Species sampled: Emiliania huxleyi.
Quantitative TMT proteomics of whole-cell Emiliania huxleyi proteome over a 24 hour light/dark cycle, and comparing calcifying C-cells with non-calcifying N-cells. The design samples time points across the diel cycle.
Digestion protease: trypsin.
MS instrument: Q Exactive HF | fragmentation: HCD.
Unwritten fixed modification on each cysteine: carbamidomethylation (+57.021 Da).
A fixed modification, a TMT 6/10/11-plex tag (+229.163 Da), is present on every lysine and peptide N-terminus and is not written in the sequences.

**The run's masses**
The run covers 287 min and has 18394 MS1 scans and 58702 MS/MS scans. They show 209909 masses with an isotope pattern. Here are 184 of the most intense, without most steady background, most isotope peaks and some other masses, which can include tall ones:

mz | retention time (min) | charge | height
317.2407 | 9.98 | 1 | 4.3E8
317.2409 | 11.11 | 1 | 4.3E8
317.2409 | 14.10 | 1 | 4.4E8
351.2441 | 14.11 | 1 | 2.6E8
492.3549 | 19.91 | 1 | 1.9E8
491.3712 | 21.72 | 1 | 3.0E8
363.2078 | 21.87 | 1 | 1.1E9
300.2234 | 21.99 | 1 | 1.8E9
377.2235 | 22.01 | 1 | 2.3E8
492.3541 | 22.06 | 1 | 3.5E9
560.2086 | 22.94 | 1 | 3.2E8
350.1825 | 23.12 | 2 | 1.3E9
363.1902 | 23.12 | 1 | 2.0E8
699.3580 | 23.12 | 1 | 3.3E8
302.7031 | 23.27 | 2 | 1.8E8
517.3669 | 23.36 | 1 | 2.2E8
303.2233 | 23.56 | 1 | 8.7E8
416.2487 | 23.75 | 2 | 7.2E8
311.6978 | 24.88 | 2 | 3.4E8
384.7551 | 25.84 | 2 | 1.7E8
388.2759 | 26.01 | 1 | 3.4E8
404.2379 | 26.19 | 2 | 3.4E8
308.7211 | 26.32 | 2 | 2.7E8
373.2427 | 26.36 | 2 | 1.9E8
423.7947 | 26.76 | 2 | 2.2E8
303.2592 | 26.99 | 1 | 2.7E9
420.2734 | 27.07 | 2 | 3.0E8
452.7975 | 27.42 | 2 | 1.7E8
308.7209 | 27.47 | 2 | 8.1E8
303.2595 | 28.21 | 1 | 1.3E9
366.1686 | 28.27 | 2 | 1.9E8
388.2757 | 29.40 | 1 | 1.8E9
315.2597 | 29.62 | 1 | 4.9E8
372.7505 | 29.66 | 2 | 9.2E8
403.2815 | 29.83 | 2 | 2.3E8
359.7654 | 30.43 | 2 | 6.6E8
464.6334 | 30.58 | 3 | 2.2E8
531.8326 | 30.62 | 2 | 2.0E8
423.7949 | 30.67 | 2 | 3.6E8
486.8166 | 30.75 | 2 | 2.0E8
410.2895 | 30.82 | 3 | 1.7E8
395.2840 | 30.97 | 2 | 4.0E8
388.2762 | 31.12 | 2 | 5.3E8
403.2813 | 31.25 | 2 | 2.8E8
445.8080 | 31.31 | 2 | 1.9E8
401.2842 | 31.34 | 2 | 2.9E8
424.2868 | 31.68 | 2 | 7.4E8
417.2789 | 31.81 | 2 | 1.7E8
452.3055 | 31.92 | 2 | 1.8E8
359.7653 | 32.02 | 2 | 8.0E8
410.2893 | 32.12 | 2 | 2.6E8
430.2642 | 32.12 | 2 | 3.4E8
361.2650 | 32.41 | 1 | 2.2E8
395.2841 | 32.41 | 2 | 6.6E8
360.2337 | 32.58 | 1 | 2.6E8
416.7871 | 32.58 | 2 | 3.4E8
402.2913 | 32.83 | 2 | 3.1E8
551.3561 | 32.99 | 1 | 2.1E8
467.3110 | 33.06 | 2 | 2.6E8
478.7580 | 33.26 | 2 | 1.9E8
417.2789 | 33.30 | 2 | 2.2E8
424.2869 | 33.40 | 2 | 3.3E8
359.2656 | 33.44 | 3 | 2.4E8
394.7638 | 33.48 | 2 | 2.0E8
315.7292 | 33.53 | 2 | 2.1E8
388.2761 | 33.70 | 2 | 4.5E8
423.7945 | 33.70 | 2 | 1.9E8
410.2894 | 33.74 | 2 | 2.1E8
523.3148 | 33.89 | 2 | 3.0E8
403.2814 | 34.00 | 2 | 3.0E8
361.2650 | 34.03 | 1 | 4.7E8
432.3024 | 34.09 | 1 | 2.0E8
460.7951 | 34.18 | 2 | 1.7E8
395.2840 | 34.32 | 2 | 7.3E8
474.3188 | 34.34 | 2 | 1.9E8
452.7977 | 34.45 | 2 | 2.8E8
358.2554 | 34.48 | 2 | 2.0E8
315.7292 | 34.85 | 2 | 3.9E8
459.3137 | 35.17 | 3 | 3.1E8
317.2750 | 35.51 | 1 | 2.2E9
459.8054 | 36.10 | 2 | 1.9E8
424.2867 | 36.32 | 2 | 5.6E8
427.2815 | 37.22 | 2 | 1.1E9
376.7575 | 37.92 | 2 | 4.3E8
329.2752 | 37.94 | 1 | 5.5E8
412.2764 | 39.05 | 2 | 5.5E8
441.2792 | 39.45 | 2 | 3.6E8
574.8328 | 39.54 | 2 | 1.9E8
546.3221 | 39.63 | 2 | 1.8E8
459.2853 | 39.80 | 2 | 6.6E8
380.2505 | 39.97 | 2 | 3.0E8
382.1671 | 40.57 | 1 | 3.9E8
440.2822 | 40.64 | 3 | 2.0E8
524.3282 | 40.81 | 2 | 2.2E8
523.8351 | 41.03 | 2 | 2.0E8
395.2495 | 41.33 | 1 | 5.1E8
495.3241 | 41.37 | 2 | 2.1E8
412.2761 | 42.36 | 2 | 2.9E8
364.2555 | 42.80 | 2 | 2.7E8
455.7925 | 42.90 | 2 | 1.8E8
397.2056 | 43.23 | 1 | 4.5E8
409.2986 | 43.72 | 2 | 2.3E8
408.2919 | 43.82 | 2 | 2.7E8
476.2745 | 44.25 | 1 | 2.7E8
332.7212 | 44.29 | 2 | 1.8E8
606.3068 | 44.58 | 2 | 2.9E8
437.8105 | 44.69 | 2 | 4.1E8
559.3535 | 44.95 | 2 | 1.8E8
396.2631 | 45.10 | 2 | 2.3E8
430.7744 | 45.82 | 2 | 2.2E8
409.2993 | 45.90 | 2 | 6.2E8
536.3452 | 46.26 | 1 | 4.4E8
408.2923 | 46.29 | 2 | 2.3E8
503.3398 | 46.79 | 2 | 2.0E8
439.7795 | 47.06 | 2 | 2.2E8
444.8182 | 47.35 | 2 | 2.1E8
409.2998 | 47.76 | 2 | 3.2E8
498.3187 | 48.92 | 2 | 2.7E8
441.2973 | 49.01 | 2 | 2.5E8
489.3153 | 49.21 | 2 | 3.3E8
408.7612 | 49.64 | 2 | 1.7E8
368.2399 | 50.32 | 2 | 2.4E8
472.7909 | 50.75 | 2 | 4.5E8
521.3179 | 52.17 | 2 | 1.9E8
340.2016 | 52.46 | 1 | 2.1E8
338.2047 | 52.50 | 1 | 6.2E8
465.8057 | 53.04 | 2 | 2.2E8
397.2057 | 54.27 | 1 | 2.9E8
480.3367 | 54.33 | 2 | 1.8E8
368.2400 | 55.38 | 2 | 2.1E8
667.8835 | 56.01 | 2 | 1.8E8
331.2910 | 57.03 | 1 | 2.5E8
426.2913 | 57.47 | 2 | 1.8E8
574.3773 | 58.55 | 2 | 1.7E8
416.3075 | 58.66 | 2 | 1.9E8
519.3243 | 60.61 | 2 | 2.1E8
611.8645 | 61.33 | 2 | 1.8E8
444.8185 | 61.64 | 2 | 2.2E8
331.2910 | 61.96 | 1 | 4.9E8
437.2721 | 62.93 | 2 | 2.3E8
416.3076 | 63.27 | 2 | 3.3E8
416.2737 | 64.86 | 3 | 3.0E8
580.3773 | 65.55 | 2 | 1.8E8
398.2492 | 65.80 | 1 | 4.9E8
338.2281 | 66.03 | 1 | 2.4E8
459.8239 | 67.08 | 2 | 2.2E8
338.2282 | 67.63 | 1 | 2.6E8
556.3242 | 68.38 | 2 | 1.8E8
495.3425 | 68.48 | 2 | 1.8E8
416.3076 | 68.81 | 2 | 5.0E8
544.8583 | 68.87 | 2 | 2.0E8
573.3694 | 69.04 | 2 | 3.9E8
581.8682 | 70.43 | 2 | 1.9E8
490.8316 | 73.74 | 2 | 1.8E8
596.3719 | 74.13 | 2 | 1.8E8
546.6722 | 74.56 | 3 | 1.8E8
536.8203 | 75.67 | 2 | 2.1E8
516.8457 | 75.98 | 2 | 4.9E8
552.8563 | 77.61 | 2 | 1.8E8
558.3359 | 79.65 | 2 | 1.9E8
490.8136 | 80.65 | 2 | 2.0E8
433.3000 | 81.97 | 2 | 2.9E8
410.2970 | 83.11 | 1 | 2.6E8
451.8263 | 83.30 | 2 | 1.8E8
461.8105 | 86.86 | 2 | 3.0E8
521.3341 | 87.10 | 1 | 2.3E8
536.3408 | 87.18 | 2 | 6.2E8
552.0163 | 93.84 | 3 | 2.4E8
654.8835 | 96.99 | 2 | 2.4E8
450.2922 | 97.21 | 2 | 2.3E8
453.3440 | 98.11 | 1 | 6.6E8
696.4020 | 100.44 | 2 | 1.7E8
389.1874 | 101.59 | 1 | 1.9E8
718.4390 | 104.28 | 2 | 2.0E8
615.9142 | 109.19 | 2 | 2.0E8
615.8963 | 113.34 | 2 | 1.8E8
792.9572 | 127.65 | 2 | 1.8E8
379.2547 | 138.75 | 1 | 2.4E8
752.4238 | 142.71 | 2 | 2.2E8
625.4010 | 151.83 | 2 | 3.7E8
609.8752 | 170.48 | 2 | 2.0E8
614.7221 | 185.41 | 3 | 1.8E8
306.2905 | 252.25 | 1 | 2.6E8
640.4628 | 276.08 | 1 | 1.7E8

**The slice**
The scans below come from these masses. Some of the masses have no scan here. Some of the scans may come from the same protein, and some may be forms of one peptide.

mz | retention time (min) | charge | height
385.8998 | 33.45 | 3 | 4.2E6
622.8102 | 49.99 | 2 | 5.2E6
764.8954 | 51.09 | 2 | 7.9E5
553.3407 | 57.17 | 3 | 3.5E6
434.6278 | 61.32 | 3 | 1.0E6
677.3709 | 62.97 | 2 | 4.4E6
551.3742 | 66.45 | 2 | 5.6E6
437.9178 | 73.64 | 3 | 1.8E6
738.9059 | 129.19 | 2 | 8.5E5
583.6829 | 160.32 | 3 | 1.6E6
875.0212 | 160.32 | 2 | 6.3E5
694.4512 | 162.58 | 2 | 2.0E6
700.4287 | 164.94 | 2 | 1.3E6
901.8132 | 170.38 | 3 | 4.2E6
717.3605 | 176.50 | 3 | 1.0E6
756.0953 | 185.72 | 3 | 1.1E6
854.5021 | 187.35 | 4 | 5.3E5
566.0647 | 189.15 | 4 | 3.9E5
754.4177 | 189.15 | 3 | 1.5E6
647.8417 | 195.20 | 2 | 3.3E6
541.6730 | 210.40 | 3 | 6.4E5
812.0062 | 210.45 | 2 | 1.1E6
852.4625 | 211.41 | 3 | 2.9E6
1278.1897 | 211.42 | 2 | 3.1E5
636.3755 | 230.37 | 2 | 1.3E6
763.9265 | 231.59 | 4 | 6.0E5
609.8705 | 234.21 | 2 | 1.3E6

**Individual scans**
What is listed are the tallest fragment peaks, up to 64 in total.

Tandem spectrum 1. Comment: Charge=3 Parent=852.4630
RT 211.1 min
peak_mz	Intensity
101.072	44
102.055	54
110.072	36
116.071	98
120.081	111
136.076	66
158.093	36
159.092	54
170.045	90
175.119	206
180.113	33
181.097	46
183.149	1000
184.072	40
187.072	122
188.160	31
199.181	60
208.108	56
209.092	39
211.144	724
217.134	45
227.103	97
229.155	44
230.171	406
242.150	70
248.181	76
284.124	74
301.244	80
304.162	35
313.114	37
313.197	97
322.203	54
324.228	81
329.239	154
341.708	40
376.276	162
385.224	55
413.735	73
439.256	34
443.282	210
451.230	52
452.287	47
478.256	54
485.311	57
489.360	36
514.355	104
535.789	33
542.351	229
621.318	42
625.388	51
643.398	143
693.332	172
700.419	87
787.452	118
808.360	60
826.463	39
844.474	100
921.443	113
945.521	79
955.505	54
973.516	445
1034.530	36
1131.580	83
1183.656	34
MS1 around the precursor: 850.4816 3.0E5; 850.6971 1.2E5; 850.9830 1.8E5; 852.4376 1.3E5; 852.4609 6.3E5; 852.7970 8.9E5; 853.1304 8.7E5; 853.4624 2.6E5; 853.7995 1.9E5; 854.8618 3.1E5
Putative peptide: VNVTGSGEPLIQPLLDNQFER, probability 0.99
From: Proteasome subunit beta (EHUX00137_LOCUS10202, R1DAX5)
Fragment ions:
101.072: imm. Q
102.055: imm. E
120.081: imm. F
158.093: y(1)-NH3
175.119: y(1)
230.171: tag ion
284.124: internal GEP
301.244: a(1)
304.162: y(2)
324.228: internal PLI
329.239: b(1)
439.256: internal PLLD
443.282: b(2)
451.230: y(3)
452.287: internal PLIQ
514.355: a(3)
542.351: b(3)
621.318: y(10)-H2O^2
625.388: b(4)-H2O
643.398: b(4)
693.332: y(5)
700.419: b(5)
787.452: b(6)
808.360: y(6)
826.463: b(7)-H2O
844.474: b(7)
921.443: y(7)
945.521: a(8)
955.505: b(8)-H2O
973.516: b(8)
1034.530: y(8)
1131.580: y(9)
1183.656: b(10)

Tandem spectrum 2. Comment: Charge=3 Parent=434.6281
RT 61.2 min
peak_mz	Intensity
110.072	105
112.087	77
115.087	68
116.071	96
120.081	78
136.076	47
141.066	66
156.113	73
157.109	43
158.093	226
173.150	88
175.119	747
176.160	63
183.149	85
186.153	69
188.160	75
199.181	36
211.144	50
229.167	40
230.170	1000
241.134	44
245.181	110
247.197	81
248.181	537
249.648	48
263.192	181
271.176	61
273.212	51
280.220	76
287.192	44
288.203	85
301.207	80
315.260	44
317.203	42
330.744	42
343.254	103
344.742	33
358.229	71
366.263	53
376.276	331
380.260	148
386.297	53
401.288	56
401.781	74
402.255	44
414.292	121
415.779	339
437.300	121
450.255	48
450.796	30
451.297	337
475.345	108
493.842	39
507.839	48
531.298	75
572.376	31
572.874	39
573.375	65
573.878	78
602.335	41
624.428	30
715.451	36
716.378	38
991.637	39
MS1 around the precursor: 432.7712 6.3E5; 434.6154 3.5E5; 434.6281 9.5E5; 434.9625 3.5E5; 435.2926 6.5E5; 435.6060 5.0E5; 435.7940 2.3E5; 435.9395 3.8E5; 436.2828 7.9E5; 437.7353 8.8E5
Putative peptide: KTAAALLR, probability 0.99
From: protochlorophyllide reductase (EHUX00137_LOCUS20242, A0A7S3SG61)
Fragment ions:
112.087: imm. R-NH3
157.109: y(1)-H2O
158.093: y(1)-NH3
175.119: y(1)
230.170: tag ion
271.176: y(2)-NH3
288.203: y(2)
344.742: b(2)^2
358.229: y(7)^2
380.260: b(3)^2
401.288: y(3)
415.779: b(4)^2
451.297: b(5)^2
507.839: b(6)^2
715.451: y(7)

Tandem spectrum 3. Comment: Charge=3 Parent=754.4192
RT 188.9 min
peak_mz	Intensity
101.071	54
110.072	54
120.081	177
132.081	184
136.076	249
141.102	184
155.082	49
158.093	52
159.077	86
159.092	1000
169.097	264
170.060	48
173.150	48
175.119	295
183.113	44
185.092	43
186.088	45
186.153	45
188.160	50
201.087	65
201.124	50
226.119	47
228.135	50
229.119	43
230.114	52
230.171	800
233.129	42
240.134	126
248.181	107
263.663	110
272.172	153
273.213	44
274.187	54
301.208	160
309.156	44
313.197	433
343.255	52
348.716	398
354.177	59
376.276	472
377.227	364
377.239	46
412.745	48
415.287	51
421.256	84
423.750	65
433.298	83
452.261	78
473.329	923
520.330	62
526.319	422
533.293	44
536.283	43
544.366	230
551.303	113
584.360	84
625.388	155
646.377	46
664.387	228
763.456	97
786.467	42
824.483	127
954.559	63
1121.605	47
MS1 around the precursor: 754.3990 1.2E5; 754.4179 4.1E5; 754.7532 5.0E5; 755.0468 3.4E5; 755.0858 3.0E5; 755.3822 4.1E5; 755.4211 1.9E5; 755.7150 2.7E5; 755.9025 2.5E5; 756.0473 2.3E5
Putative peptide: FSSLVTGAEWPAANQPK, probability 0.99
From: protochlorophyllide reductase (EHUX00137_LOCUS20242, A0A7S3SG61)
Fragment ions:
101.071: imm. Q
120.081: imm. F
159.092: imm. W
230.114: internal TGA
230.171: tag ion
240.134: internal PAA
354.177: internal PAAN
376.276: y(1)
377.239: b(1)
473.329: y(2)
533.293: b(3)-H2O
551.303: b(3)
584.360: y(3)-NH3
646.377: b(4)-H2O
664.387: b(4)
763.456: b(5)
786.467: y(5)
954.559: y(7)
1121.605: b(9)
Likely also present: APQVAGALLDADCSEDFVR (3+, m/z 755.05): y(1) 175.119, y(2) 274.187, y(3) 421.256, b(3) 526.319, y(4) 536.283, b(4) 625.388, b(7) 824.483

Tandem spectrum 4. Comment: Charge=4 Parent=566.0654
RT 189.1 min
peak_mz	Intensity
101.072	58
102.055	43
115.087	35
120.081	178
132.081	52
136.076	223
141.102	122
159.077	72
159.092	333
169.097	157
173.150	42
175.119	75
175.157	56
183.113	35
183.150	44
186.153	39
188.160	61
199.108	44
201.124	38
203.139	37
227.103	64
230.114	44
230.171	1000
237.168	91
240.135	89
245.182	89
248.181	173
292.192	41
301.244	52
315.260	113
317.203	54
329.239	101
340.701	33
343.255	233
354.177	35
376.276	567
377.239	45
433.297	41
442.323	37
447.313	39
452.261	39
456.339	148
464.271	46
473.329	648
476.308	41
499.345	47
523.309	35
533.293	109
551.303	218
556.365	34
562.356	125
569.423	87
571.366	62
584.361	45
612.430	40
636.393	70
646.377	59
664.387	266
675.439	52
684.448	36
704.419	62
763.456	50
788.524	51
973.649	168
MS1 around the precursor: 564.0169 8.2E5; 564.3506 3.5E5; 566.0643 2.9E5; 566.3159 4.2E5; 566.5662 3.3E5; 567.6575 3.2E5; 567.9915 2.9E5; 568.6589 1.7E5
The same neutral mass as scan 3, in a different charge state and at about the same time. Recurring here: that scan's b(1), b(3), b(4), b(5), y(1) and y(2).
Putative peptide: FSSLVTGAEWPAANQPK, probability 0.90
From: protochlorophyllide reductase (EHUX00137_LOCUS20242, A0A7S3SG61)
Fragment ions:
101.072: imm. Q
102.055: imm. E
120.081: imm. F
159.092: imm. W
230.114: internal TGA
230.171: tag ion
237.168: y(2)^2
240.135: internal PAA
354.177: internal PAAN
376.276: y(1)
377.239: b(1)
464.271: b(2)
473.329: y(2)
523.309: a(3)
533.293: b(3)-H2O
551.303: b(3)
584.361: y(3)-NH3
636.393: a(4)
646.377: b(4)-H2O
664.387: b(4)
763.456: b(5)

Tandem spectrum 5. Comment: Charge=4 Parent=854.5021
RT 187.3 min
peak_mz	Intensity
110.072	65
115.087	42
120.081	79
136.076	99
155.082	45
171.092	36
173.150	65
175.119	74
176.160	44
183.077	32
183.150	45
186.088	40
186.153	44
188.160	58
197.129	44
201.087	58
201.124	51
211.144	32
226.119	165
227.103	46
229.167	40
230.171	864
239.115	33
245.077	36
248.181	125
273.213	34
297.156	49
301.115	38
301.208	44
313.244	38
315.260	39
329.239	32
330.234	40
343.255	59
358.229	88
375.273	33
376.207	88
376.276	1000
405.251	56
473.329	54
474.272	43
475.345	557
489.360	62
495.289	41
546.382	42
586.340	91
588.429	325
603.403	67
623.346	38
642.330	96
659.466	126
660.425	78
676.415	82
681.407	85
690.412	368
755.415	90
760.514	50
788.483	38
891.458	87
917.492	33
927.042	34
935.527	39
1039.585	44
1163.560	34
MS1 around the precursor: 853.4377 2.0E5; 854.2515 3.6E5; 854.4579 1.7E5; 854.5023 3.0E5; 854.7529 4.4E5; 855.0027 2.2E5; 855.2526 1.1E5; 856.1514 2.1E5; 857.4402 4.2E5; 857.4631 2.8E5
Putative peptide: QHQQLASKPPPLSVGQDLAEATAIVK with an M+1 precursor, probability 0.90
From: Proteasome subunit beta (EHUX00137_LOCUS10202, R1DAX5)
Fragment ions:
110.072: imm. H
183.077: internal AE-H2O
183.150: internal PL-CO
186.088: internal GQ
201.087: internal AE
201.124: internal LS
211.144: internal PL
230.171: tag ion
301.115: internal GQD
330.234: y(4)^2
358.229: b(1)
376.207: b(4)^2
376.276: y(1)
405.251: internal PPPL
475.345: y(2)
495.289: b(2)
588.429: y(3)
623.346: b(3)
659.466: y(4)
681.407: b(8)-H2O^2
690.412: b(8)^2
760.514: y(5)
927.042: b(13)-H2O^2
935.527: b(6)

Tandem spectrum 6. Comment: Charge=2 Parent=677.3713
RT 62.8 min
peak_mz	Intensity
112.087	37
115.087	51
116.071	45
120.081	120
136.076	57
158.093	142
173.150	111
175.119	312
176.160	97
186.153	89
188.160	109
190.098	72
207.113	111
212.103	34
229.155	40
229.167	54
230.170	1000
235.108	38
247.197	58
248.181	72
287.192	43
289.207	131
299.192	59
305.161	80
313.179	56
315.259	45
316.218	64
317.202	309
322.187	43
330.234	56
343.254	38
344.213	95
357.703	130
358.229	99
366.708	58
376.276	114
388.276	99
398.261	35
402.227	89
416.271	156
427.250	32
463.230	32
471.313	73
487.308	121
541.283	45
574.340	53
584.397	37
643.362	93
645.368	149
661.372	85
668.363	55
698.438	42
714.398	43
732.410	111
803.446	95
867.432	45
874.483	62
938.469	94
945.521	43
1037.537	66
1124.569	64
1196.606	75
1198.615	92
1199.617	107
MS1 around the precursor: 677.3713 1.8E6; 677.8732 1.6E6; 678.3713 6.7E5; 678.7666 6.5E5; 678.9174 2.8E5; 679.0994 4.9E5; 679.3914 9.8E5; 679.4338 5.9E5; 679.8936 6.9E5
Putative peptide: QLLNSYGSSR, probability 0.60 or anything else, probability 0.40
From: Amidohydrolase-related domain-containing protein (EHUX00137_LOCUS32780, R1CVS2), if the peptide is right
Fragment ions:
112.087: imm. R-NH3
136.076: imm. Y
158.093: y(1)-NH3
175.119: y(1)
230.170: tag ion
330.234: a(1)
358.229: b(1)
471.313: b(2)
584.397: b(3)
668.363: prec-H2O^2
698.438: b(4)

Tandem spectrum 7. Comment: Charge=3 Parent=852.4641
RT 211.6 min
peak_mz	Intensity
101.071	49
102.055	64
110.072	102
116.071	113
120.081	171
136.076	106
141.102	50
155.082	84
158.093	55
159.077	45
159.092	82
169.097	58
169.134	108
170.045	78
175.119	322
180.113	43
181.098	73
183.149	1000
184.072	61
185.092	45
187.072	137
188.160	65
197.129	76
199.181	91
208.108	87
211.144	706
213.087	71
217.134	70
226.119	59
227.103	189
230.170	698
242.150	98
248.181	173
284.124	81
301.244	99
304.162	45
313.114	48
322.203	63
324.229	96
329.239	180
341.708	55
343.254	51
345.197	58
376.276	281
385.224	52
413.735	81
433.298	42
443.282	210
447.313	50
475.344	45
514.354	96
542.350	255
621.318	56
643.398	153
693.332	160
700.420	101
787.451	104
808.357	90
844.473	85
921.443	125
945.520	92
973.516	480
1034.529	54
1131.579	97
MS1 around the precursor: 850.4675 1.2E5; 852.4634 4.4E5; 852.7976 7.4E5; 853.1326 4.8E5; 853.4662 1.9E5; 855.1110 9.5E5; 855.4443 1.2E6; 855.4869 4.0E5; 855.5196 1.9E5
Same precursor as scan 1. Shared peaks include scan 1's b(8), y(1), y(2), y(5), y(6), y(7), y(8) and y(9).
Putative peptide: VNVTGSGEPLIQPLLDNQFER, probability 0.99
From: Proteasome subunit beta (EHUX00137_LOCUS10202, R1DAX5)
Fragment ions:
101.071: imm. Q
102.055: imm. E
120.081: imm. F
158.093: y(1)-NH3
175.119: y(1)
226.119: y(3)^2
230.170: tag ion
284.124: internal GEP
301.244: a(1)
304.162: y(2)
324.229: internal PLI
329.239: b(1)
443.282: b(2)
514.354: a(3)
542.350: b(3)
621.318: y(10)-H2O^2
643.398: b(4)
693.332: y(5)
700.420: b(5)
787.451: b(6)
808.357: y(6)
844.473: b(7)
921.443: y(7)
945.520: a(8)
973.516: b(8)
1034.529: y(8)
1131.579: y(9)

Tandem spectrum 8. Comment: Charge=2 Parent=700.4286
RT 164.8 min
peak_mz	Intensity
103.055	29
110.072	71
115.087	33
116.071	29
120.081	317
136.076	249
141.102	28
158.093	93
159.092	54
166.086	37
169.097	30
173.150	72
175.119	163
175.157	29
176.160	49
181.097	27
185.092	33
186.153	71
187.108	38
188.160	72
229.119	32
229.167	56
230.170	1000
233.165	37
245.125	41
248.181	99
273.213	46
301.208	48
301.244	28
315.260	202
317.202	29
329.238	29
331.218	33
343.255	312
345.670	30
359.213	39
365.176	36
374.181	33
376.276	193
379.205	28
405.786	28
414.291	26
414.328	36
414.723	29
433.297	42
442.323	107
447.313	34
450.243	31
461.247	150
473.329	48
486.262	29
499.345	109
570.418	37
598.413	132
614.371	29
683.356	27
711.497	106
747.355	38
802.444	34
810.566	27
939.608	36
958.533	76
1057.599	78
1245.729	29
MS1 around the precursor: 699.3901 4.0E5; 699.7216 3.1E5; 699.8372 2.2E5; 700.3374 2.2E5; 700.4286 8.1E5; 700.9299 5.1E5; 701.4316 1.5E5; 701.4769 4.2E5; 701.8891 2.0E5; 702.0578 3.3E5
Putative peptide: LVGVLVEAGASR, probability 0.99
From: Thioredoxin domain-containing protein (EHUX00137_LOCUS21986, A0A7S3SJL7)
Fragment ions:
158.093: y(1)-NH3
175.119: y(1)
230.170: tag ion
245.125: y(2)-NH3
315.260: a(1)
343.255: b(1)
414.328: a(2)
442.323: b(2)
461.247: y(5)
499.345: b(3)
570.418: a(4)
598.413: b(4)
711.497: b(5)
802.444: y(8)
810.566: b(6)
939.608: b(7)
958.533: y(10)
1057.599: y(11)

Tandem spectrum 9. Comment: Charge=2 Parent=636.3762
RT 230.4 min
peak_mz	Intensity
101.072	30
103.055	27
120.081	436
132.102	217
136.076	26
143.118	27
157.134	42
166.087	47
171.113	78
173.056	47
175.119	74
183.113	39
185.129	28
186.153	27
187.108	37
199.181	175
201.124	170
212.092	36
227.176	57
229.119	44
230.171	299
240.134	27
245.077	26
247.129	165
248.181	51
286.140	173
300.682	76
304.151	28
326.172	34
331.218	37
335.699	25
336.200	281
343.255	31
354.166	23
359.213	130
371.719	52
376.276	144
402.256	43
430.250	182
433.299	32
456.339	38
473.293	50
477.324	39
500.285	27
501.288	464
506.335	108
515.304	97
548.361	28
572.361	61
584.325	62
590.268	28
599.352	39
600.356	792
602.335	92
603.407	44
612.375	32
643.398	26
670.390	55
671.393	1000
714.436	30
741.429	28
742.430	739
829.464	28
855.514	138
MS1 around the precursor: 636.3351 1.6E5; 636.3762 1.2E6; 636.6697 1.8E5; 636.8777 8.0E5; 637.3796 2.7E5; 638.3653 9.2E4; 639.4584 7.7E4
Putative peptide: EAAVAALIGDI, probability 0.99
From: E2 ubiquitin-conjugating enzyme (EMIHUDRAFT_429671, R1D9N5)
Fragment ions:
132.102: y(1)
143.118: internal AV-CO
157.134: internal AL-CO
171.113: internal AV
173.056: internal GD
185.129: internal AL
199.181: internal LI-CO
227.176: internal LI
229.119: y(2)-H2O
230.171: tag ion
247.129: y(2)
286.140: y(3)-H2O
304.151: y(3)
331.218: a(1)
359.213: b(1)
402.256: a(2)
430.250: b(2)
473.293: a(3)
501.288: b(3)
572.361: a(4)
600.356: b(4)
643.398: a(5)
671.393: b(5)
714.436: a(6)
742.430: b(6)
855.514: b(7)

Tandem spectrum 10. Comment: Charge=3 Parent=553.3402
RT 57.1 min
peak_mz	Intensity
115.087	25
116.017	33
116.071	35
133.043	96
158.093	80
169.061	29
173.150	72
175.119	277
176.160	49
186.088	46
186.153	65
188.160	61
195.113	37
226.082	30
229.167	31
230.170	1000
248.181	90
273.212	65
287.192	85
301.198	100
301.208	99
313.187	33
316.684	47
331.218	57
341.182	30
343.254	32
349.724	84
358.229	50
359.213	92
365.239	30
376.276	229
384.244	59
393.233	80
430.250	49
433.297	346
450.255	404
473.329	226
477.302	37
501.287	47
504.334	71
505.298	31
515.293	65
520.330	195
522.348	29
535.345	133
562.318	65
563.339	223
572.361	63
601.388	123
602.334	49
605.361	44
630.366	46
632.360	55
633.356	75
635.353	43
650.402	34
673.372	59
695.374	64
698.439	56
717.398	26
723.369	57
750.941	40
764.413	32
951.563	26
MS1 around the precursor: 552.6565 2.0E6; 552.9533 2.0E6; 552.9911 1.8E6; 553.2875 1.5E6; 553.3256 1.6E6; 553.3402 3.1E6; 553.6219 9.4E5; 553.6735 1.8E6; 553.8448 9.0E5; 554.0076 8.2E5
Putative peptide: EAATALKPSGVR, probability 0.99
From: Thioredoxin domain-containing protein (EHUX00137_LOCUS21986, A0A7S3SJL7)
Fragment ions:
158.093: y(1)-NH3
175.119: y(1)
230.170: tag ion
331.218: a(1)
359.213: b(1)
430.250: b(2)
501.287: b(3)
515.293: y(5)
520.330: y(8)-NH3^2
572.361: b(7)^2
602.334: b(4)
650.402: y(11)^2
673.372: b(5)
Likely also present: GPPPGEPPPPAGK (3+, m/z 552.66): y(1) 376.276, b(2) 384.244, y(2) 433.297, y(3) 504.334, y(4) 601.388, y(5) 698.439, b(6) 764.413

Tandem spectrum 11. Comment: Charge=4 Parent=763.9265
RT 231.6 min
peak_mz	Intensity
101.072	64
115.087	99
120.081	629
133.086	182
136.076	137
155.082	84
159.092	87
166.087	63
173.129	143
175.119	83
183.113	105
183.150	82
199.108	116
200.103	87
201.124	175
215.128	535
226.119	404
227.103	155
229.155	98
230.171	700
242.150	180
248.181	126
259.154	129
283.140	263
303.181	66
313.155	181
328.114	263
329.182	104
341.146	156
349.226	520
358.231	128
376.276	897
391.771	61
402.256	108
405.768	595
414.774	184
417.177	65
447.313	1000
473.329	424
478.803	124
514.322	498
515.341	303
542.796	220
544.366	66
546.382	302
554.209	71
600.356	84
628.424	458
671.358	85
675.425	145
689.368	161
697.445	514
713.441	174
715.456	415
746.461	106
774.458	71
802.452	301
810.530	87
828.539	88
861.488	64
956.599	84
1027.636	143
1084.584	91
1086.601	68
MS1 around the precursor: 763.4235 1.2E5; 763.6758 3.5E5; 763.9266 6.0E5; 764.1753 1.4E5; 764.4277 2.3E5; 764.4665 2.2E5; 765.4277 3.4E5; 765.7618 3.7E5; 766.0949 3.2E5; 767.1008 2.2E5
Putative peptide: TALISLQALLSAPEPDDPQDAEVAK with an M+2 precursor, probability 0.99
From: E2 ubiquitin-conjugating enzyme (EMIHUDRAFT_429671, R1D9N5)
Fragment ions:
101.072: imm. Q
230.171: tag ion
328.114: internal PDD
329.182: internal SLQ
341.146: internal DPQ
376.276: y(1)
402.256: b(2)
447.313: y(2)
515.341: b(3)
546.382: y(3)
554.209: internal PEPDD
628.424: b(4)
675.425: y(4)
697.445: b(5)-H2O
715.456: b(5)
746.461: y(5)
810.530: b(6)-H2O
828.539: b(6)
861.488: y(6)
956.599: b(7)
1027.636: b(8)
1086.601: y(8)

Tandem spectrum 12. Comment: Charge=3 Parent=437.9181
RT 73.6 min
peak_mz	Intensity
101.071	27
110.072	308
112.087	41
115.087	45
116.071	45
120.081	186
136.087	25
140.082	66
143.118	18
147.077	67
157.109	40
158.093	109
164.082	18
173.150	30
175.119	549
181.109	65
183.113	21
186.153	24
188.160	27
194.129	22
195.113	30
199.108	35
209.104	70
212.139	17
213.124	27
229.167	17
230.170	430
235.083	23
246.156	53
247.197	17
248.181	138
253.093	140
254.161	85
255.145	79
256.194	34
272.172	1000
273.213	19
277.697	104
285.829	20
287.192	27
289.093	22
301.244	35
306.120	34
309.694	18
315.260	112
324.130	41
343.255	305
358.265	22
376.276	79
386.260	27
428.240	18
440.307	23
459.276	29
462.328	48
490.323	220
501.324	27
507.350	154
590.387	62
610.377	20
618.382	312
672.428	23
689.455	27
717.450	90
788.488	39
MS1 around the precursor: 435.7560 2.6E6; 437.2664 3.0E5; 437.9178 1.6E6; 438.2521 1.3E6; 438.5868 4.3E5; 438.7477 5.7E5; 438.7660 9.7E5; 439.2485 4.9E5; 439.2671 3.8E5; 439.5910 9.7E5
Putative peptide: LFQVAHDPR, probability 0.99
From: protochlorophyllide reductase (EHUX00137_LOCUS20242, A0A7S3SG61)
Fragment ions:
101.071: imm. Q
110.072: imm. H
112.087: imm. R-NH3
120.081: imm. F
157.109: y(1)-H2O
158.093: y(1)-NH3
175.119: y(1)
181.109: internal AH-CO
209.104: internal AH
230.170: tag ion
253.093: internal HD
254.161: y(2)-H2O
255.145: y(2)-NH3
272.172: y(2)
315.260: a(1)
324.130: internal AHD
343.255: b(1)
462.328: a(2)
490.323: b(2)
590.387: a(3)
618.382: b(3)
689.455: a(4)
717.450: b(4)
788.488: b(5)

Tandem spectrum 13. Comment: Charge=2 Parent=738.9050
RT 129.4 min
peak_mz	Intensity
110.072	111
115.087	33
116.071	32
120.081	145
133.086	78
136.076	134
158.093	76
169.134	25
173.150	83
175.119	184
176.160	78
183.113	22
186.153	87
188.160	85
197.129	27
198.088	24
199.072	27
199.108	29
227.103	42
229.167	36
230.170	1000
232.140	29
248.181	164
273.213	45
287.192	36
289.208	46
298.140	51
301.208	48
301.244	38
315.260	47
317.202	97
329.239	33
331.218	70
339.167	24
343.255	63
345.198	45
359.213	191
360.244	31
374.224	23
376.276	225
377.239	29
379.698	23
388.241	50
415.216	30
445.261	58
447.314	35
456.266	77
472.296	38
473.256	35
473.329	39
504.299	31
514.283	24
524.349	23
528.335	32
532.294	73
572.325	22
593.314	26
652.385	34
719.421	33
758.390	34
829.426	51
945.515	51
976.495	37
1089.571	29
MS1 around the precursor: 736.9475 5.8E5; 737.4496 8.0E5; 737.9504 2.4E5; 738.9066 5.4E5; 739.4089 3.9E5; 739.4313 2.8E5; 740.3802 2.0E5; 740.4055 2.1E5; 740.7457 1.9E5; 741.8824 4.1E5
Putative peptide: SAGSPEAFLAAAR, probability 0.99
From: Amidohydrolase-related domain-containing protein (EHUX00137_LOCUS32780, R1CVS2)
Fragment ions:
120.081: imm. F
158.093: y(1)-NH3
175.119: y(1)
230.170: tag ion
289.208: a(1)
298.140: internal PEA
317.202: b(1)
360.244: a(2)
388.241: b(2)
445.261: b(3)
504.299: a(4)
514.283: b(4)-H2O
532.294: b(4)
719.421: y(7)
758.390: b(6)
829.426: b(7)
945.515: y(9)
976.495: b(8)
1089.571: b(9)

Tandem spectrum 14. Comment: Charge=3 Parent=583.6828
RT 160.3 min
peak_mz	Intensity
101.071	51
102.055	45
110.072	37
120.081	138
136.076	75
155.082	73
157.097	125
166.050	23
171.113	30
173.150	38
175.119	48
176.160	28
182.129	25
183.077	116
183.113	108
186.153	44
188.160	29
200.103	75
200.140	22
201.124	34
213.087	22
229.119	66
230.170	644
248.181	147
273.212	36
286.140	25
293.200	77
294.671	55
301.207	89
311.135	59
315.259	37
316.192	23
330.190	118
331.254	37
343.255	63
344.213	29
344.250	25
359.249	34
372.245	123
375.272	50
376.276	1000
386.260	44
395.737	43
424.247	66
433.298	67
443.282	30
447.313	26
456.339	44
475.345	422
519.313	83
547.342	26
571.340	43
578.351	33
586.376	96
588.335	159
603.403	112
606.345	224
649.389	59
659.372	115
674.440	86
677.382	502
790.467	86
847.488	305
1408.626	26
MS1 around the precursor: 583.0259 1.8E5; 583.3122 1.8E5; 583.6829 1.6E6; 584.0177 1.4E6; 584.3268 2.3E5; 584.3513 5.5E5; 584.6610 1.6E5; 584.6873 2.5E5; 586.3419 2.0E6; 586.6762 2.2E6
Putative peptide: AAFSAIGVEAQVK, probability 0.99
From: Thioredoxin domain-containing protein (EHUX00137_LOCUS21986, A0A7S3SJL7)
Fragment ions:
101.071: imm. Q
102.055: imm. E
120.081: imm. F
157.097: internal GV
171.113: internal IG
200.103: internal AQ
201.124: internal VE-CO
229.119: internal VE
230.170: tag ion
273.212: a(1)
286.140: internal GVE
301.207: b(1)
344.250: a(2)
359.249: y(1)-NH3
372.245: b(2)
376.276: y(1)
475.345: y(2)
519.313: b(3)
578.351: a(4)
586.376: y(3)-NH3
588.335: b(4)-H2O
603.403: y(3)
606.345: b(4)
649.389: a(5)
659.372: b(5)-H2O
674.440: y(4)
677.382: b(5)
790.467: b(6)
847.488: b(7)

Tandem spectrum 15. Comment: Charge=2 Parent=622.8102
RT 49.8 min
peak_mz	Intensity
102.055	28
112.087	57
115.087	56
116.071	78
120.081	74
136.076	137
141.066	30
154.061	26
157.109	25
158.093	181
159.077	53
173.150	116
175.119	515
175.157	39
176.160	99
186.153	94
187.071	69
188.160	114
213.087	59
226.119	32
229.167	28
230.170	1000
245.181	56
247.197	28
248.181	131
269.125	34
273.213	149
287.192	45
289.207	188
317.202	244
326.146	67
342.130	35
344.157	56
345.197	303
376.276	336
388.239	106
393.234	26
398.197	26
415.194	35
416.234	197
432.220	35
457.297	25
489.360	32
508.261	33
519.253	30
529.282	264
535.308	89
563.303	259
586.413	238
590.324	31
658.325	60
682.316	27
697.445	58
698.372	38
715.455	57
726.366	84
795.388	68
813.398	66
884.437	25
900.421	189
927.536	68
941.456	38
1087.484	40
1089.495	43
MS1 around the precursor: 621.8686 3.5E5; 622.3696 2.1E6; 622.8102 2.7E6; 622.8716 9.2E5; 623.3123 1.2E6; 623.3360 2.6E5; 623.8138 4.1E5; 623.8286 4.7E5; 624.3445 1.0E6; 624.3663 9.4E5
Putative peptide: DAFYSAGER, probability 0.99
From: Proteasome subunit beta (EHUX00137_LOCUS10202, R1DAX5)
Fragment ions:
102.055: imm. E
112.087: imm. R-NH3
120.081: imm. F
136.076: imm. Y
141.066: internal SA-H2O
157.109: y(1)-H2O
158.093: y(1)-NH3
159.077: internal SA
175.119: y(1)
187.071: internal GE
230.170: tag ion
317.202: a(1)
344.157: y(3)-NH3
345.197: b(1)
388.239: a(2)
415.194: y(7)^2
416.234: b(2)
432.220: y(4)
519.253: y(5)
535.308: a(3)
563.303: b(3)
682.316: y(6)
698.372: a(4)
726.366: b(4)
795.388: b(5)-H2O
813.398: b(5)
884.437: b(6)
900.421: y(8)
941.456: b(7)
Likely also present: SPDEPIK (2+, m/z 622.37): y(1) 376.276, y(2) 489.360, b(3) 529.282, y(3) 586.413, b(4) 658.325, y(4) 715.455, y(6) 927.536

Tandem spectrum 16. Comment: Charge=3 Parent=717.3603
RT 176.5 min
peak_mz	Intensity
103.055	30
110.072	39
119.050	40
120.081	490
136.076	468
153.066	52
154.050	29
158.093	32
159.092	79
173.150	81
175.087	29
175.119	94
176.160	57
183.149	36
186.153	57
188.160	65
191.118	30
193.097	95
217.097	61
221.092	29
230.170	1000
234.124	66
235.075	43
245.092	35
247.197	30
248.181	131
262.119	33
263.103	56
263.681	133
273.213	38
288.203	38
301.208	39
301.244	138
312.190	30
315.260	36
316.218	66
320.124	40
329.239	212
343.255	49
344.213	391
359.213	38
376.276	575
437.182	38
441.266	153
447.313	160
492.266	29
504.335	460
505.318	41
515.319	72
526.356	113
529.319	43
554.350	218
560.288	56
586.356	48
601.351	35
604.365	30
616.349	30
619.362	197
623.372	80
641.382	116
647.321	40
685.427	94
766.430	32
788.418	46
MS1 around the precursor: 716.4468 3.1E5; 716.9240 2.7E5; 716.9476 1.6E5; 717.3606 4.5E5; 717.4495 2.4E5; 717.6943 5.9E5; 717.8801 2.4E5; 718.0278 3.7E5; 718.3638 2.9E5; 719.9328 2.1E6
Putative peptide: NPISM[Oxidation]FDGYNFDGAK, probability 0.99
From: protochlorophyllide reductase (EHUX00137_LOCUS20242, A0A7S3SG61)
Fragment ions:
120.081: imm. F
136.076: imm. Y
193.097: internal GY-CO
221.092: internal GY
230.170: tag ion
234.124: internal NF-CO
235.075: internal SM[Oxidation]
262.119: internal NF
263.103: internal FD
316.218: a(1)
320.124: internal FDG
344.213: b(1)
376.276: y(1)
441.266: b(2)
447.313: y(2)
504.335: y(3)
526.356: a(3)
554.350: b(3)
601.351: y(4)-H2O
619.362: y(4)
623.372: b(4)-H2O
641.382: b(4)
766.430: y(5)
788.418: b(5)

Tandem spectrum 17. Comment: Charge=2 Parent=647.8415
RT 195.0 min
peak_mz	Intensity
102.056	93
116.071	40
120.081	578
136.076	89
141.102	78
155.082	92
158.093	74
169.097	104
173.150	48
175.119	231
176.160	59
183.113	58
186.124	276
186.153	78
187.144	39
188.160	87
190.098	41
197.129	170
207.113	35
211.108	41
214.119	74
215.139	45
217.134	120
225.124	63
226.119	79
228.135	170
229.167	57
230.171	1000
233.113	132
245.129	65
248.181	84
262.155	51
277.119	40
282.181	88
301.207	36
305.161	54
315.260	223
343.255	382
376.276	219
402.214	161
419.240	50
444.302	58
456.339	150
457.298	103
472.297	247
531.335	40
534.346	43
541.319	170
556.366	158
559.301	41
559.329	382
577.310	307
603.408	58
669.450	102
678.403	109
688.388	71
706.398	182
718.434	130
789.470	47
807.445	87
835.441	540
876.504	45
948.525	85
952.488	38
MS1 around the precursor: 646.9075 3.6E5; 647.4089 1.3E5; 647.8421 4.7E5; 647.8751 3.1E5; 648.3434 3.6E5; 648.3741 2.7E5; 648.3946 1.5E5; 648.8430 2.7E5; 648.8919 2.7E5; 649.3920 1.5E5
Putative peptide: LESFELNVD, probability 0.90
From: Proteasome subunit beta (EHUX00137_LOCUS10202, R1DAX5)
Fragment ions:
102.056: imm. E
120.081: imm. F
230.171: tag ion
233.113: y(2)
315.260: a(1)
343.255: b(1)
444.302: a(2)
472.297: b(2)
531.335: a(3)
541.319: b(3)-H2O
559.329: b(3)
678.403: a(4)
688.388: b(4)-H2O
706.398: b(4)
807.445: a(5)
835.441: b(5)
948.525: b(6)

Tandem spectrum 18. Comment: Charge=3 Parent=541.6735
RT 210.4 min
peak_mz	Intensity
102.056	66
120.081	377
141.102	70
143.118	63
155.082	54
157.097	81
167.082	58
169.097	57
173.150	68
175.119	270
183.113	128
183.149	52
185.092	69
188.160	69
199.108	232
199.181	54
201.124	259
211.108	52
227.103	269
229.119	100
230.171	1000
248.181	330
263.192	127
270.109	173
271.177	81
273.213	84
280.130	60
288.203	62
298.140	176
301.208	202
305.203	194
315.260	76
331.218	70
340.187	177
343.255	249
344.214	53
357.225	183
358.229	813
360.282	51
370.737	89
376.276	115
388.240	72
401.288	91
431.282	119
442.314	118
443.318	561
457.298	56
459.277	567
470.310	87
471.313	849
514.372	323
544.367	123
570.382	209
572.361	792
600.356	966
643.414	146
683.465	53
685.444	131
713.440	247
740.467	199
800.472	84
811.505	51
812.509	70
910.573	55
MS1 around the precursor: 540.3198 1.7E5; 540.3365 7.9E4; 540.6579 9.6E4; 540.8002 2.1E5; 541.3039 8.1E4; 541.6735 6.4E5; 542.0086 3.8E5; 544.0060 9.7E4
Putative peptide: LQEIVAPELIIR, probability 0.99
From: DNA-directed RNA polymerase subunit beta' (rpoC1, Q4G3A6)
Fragment ions:
102.056: imm. E
141.102: internal AP-CO
169.097: internal AP
175.119: y(1)
199.108: internal PE-CO
227.103: internal PE
230.171: tag ion
271.177: y(2)-NH3
280.130: internal APE-H2O
288.203: y(2)
298.140: internal APE
315.260: a(1)
340.187: internal PEL
343.255: b(1)
370.737: y(6)^2
401.288: y(3)
443.318: a(2)
471.313: b(2)
514.372: y(4)
572.361: a(3)
600.356: b(3)
643.414: y(5)
685.444: a(4)
713.440: b(4)
740.467: y(6)
811.505: y(7)
812.509: b(5)
910.573: y(8)

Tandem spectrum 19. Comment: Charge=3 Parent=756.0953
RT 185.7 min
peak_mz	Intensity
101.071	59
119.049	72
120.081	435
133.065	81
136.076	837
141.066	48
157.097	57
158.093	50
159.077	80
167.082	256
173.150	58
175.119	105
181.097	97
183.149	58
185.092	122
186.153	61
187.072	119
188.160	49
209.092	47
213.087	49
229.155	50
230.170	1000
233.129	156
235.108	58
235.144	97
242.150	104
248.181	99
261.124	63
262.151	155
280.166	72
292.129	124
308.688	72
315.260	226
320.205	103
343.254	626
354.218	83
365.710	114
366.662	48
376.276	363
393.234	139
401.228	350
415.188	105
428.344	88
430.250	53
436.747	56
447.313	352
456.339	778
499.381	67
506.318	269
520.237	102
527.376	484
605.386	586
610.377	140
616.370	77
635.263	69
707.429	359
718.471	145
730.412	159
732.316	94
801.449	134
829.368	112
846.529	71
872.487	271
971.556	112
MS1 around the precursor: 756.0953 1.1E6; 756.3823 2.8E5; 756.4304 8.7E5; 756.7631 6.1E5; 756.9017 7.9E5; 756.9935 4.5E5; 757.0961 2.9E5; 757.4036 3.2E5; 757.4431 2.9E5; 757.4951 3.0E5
Putative peptide: LICNAAVYQPSLPYAK, probability 0.99
From: protochlorophyllide reductase (EHUX00137_LOCUS20242, A0A7S3SG61)
Fragment ions:
101.071: imm. Q
136.076: imm. Y
230.170: tag ion
242.150: internal AAV
315.260: a(1)
343.254: b(1)
354.218: y(4)^2
376.276: y(1)
428.344: a(2)
447.313: y(2)
456.339: b(2)
610.377: y(3)
616.370: b(3)
707.429: y(4)
730.412: b(4)
801.449: b(5)
872.487: b(6)
971.556: b(7)
Likely also present: YIVLQADADFAPPDEESR (3+, m/z 755.71): y(1) 175.119, y(2) 262.151, b(2) 506.318, y(4) 520.237, b(3) 605.386, y(5) 635.263, b(4) 718.471, y(6) 732.316, y(7) 829.368, b(5) 846.529

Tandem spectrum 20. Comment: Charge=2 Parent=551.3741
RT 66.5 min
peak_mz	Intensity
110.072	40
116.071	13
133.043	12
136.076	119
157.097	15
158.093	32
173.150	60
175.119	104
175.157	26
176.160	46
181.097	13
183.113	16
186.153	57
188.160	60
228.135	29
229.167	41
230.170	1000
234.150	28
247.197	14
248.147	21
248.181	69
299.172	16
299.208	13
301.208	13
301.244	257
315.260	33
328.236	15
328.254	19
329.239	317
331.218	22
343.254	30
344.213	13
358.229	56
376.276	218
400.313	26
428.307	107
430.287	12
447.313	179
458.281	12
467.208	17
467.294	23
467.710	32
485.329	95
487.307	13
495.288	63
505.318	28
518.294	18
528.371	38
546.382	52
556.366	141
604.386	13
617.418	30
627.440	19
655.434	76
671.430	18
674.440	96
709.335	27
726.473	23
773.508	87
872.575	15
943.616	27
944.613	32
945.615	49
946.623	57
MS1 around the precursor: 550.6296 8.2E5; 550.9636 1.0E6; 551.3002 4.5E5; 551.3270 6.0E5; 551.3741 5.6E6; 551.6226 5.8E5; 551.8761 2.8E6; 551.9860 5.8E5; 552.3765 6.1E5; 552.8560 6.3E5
Putative peptide: VVGAVAK, probability 0.95
From: protochlorophyllide reductase (EHUX00137_LOCUS20242, A0A7S3SG61)
Fragment ions:
157.097: internal VG
228.135: internal VGA
230.170: tag ion
299.172: internal GAVA
301.244: a(1)
329.239: b(1)
376.276: y(1)
400.313: a(2)
428.307: b(2)
430.287: y(2)-NH3
447.313: y(2)
485.329: b(3)
528.371: y(3)-H2O
546.382: y(3)
556.366: b(4)
617.418: y(4)
627.440: a(5)
655.434: b(5)
674.440: y(5)
726.473: b(6)
773.508: y(6)

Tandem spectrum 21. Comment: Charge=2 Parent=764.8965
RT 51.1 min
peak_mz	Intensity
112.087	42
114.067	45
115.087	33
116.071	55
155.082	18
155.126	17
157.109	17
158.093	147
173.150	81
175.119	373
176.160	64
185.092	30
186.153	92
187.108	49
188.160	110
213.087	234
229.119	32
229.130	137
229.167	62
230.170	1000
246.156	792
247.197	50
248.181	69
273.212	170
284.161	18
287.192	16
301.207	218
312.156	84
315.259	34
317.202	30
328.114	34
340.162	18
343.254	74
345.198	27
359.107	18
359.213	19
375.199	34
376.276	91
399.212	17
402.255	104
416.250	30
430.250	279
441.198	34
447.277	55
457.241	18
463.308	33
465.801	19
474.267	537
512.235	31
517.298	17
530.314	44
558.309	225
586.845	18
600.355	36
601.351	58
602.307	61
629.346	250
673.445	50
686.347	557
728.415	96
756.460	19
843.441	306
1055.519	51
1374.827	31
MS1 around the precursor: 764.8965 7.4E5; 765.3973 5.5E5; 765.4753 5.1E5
Putative peptide: AEQAVDPDVEAR, probability 0.99
From: G10 protein (EMIHUDRAFT_436284, R1EA54)
Fragment ions:
112.087: imm. R-NH3
157.109: y(1)-H2O
158.093: y(1)-NH3
175.119: y(1)
185.092: internal DP-CO
213.087: internal DP
229.119: internal VE
229.130: y(2)-NH3
230.170: tag ion
246.156: y(2)
273.212: a(1)
301.207: b(1)
312.156: internal VDP
328.114: internal DPD
375.199: y(3)
402.255: a(2)
430.250: b(2)
441.198: internal PDVE
457.241: y(4)-NH3
474.267: y(4)
512.235: internal PDVEA
530.314: a(3)
558.309: b(3)
601.351: a(4)
629.346: b(4)
686.347: y(6)
728.415: b(5)
843.441: b(6)
1055.519: b(8)

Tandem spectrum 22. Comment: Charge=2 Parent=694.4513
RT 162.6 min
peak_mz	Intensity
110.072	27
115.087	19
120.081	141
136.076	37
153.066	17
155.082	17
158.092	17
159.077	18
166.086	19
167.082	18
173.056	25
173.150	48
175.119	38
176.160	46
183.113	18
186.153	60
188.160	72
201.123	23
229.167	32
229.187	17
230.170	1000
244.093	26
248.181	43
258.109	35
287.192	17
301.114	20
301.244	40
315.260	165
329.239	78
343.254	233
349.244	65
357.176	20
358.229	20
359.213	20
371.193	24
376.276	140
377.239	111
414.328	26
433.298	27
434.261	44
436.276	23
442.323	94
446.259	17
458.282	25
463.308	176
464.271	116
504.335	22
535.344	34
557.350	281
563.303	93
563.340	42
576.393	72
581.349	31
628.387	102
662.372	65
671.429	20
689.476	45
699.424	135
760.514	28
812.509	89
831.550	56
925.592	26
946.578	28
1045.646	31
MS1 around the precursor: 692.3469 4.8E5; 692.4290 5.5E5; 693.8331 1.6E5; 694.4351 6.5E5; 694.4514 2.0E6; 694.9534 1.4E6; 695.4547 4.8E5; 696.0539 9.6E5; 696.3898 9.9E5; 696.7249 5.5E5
Putative peptide: IVDAALISK, probability 0.99
From: G10 protein (EMIHUDRAFT_436284, R1EA54)
Fragment ions:
230.170: tag ion
258.109: internal DAA
315.260: a(1)
343.254: b(1)
357.176: internal VDAA
371.193: internal DAAL
376.276: y(1)
414.328: a(2)
442.323: b(2)
463.308: y(2)
557.350: b(3)
576.393: y(3)
628.387: b(4)
671.429: a(5)
689.476: y(4)
699.424: b(5)
760.514: y(5)
812.509: b(6)
831.550: y(6)
925.592: b(7)
946.578: y(7)
1045.646: y(8)

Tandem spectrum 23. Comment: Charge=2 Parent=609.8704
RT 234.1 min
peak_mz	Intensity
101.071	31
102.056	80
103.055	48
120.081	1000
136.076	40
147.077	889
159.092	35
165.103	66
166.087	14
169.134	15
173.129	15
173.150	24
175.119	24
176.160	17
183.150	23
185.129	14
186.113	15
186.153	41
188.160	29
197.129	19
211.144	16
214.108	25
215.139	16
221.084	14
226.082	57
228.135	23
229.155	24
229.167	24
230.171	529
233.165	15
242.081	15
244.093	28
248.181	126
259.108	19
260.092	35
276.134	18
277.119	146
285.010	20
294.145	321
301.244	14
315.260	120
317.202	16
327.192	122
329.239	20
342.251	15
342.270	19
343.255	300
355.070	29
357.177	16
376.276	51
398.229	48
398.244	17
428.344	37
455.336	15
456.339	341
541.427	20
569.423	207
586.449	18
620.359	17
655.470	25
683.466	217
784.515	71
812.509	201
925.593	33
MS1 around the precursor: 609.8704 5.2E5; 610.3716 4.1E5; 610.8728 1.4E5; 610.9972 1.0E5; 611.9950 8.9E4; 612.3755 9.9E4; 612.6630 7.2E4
Putative peptide: ILLNEIFQ, probability 0.99
From: DNA-directed RNA polymerase subunit beta' (rpoC1, Q4G3A6)
Fragment ions:
101.071: imm. Q
102.056: imm. E
120.081: imm. F
147.077: y(1)
226.082: internal NE-H2O
228.135: internal LN
230.171: tag ion
244.093: internal NE
276.134: y(2)-H2O
277.119: y(2)-NH3
294.145: y(2)
315.260: a(1)
343.255: b(1)
357.177: internal LNE
428.344: a(2)
456.339: b(2)
541.427: a(3)
569.423: b(3)
655.470: a(4)
683.466: b(4)
784.515: a(5)
812.509: b(5)
925.593: b(6)

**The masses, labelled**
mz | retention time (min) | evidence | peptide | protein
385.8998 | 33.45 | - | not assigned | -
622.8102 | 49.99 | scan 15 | DAFYSAGER | Proteasome subunit beta (R1DAX5)
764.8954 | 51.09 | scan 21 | AEQAVDPDVEAR | G10 protein (R1EA54)
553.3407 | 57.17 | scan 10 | EAATALKPSGVR | Thioredoxin domain-containing protein (A0A7S3SJL7)
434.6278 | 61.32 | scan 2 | KTAAALLR | protochlorophyllide reductase (A0A7S3SG61)
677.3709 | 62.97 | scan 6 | QLLNSYGSSR (uncertain) | Amidohydrolase-related domain-containing protein (R1CVS2), if the peptide is right
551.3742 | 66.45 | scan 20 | VVGAVAK | protochlorophyllide reductase (A0A7S3SG61)
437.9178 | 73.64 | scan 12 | LFQVAHDPR | protochlorophyllide reductase (A0A7S3SG61)
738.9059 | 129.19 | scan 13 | SAGSPEAFLAAAR | Amidohydrolase-related domain-containing protein (R1CVS2)
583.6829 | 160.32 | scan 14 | AAFSAIGVEAQVK | Thioredoxin domain-containing protein (A0A7S3SJL7)
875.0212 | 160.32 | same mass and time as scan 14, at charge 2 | AAFSAIGVEAQVK | Thioredoxin domain-containing protein (A0A7S3SJL7)
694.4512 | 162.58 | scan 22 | IVDAALISK | G10 protein (R1EA54)
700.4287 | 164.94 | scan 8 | LVGVLVEAGASR | Thioredoxin domain-containing protein (A0A7S3SJL7)
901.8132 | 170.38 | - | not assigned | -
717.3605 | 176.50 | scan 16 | NPISM[Oxidation]FDGYNFDGAK | protochlorophyllide reductase (A0A7S3SG61)
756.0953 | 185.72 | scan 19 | LICNAAVYQPSLPYAK | protochlorophyllide reductase (A0A7S3SG61)
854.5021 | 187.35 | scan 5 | QHQQLASKPPPLSVGQDLAEATAIVK with an M+1 precursor | Proteasome subunit beta (R1DAX5)
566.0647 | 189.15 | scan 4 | FSSLVTGAEWPAANQPK | protochlorophyllide reductase (A0A7S3SG61)
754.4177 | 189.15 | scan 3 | FSSLVTGAEWPAANQPK | protochlorophyllide reductase (A0A7S3SG61)
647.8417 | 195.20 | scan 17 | LESFELNVD | Proteasome subunit beta (R1DAX5)
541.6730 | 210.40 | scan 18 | LQEIVAPELIIR | rpoC1
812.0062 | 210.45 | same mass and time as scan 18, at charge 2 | LQEIVAPELIIR | rpoC1
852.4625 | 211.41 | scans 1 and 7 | VNVTGSGEPLIQPLLDNQFER | Proteasome subunit beta (R1DAX5)
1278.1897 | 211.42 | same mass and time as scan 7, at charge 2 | VNVTGSGEPLIQPLLDNQFER | Proteasome subunit beta (R1DAX5)
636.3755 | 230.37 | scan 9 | EAAVAALIGDI | E2 ubiquitin-conjugating enzyme (R1D9N5)
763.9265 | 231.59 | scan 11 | TALISLQALLSAPEPDDPQDAEVAK with an M+2 precursor | E2 ubiquitin-conjugating enzyme (R1D9N5)
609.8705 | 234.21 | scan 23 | ILLNEIFQ | rpoC1

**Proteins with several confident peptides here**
- Scans 1, 5, 7, 15 and 17: 4 peptides of Proteasome subunit beta (EHUX00137_LOCUS10202, R1DAX5). These scans cover residues 158-213 and 233-241 of its 241 residues.
- Scans 2, 3, 4, 12, 16, 19 and 20: 6 peptides of protochlorophyllide reductase (EHUX00137_LOCUS20242, A0A7S3SG61). These scans cover residues 66-73, 135-150, 222-236, 310-318, 381-397 and 405-411 of its 545 residues.
- Scans 8, 10 and 14: 3 peptides of Thioredoxin domain-containing protein (EHUX00137_LOCUS21986, A0A7S3SJL7). These scans cover residues 86-97, 128-140 and 200-211 of its 305 residues.
- Scans 9 and 11: 2 peptides of E2 ubiquitin-conjugating enzyme (EMIHUDRAFT_429671, R1D9N5). These scans cover residues 107-131 and 187-197 of its 197 residues.
- Scans 18 and 23: 2 peptides of DNA-directed RNA polymerase subunit beta' (rpoC1, Q4G3A6). These scans cover residues 282-293 and 602-609 of its 609 residues.
- Scans 21 and 22: 2 peptides of G10 protein (EMIHUDRAFT_436284, R1EA54). These scans cover residues 84-92 and 175-186 of its 279 residues.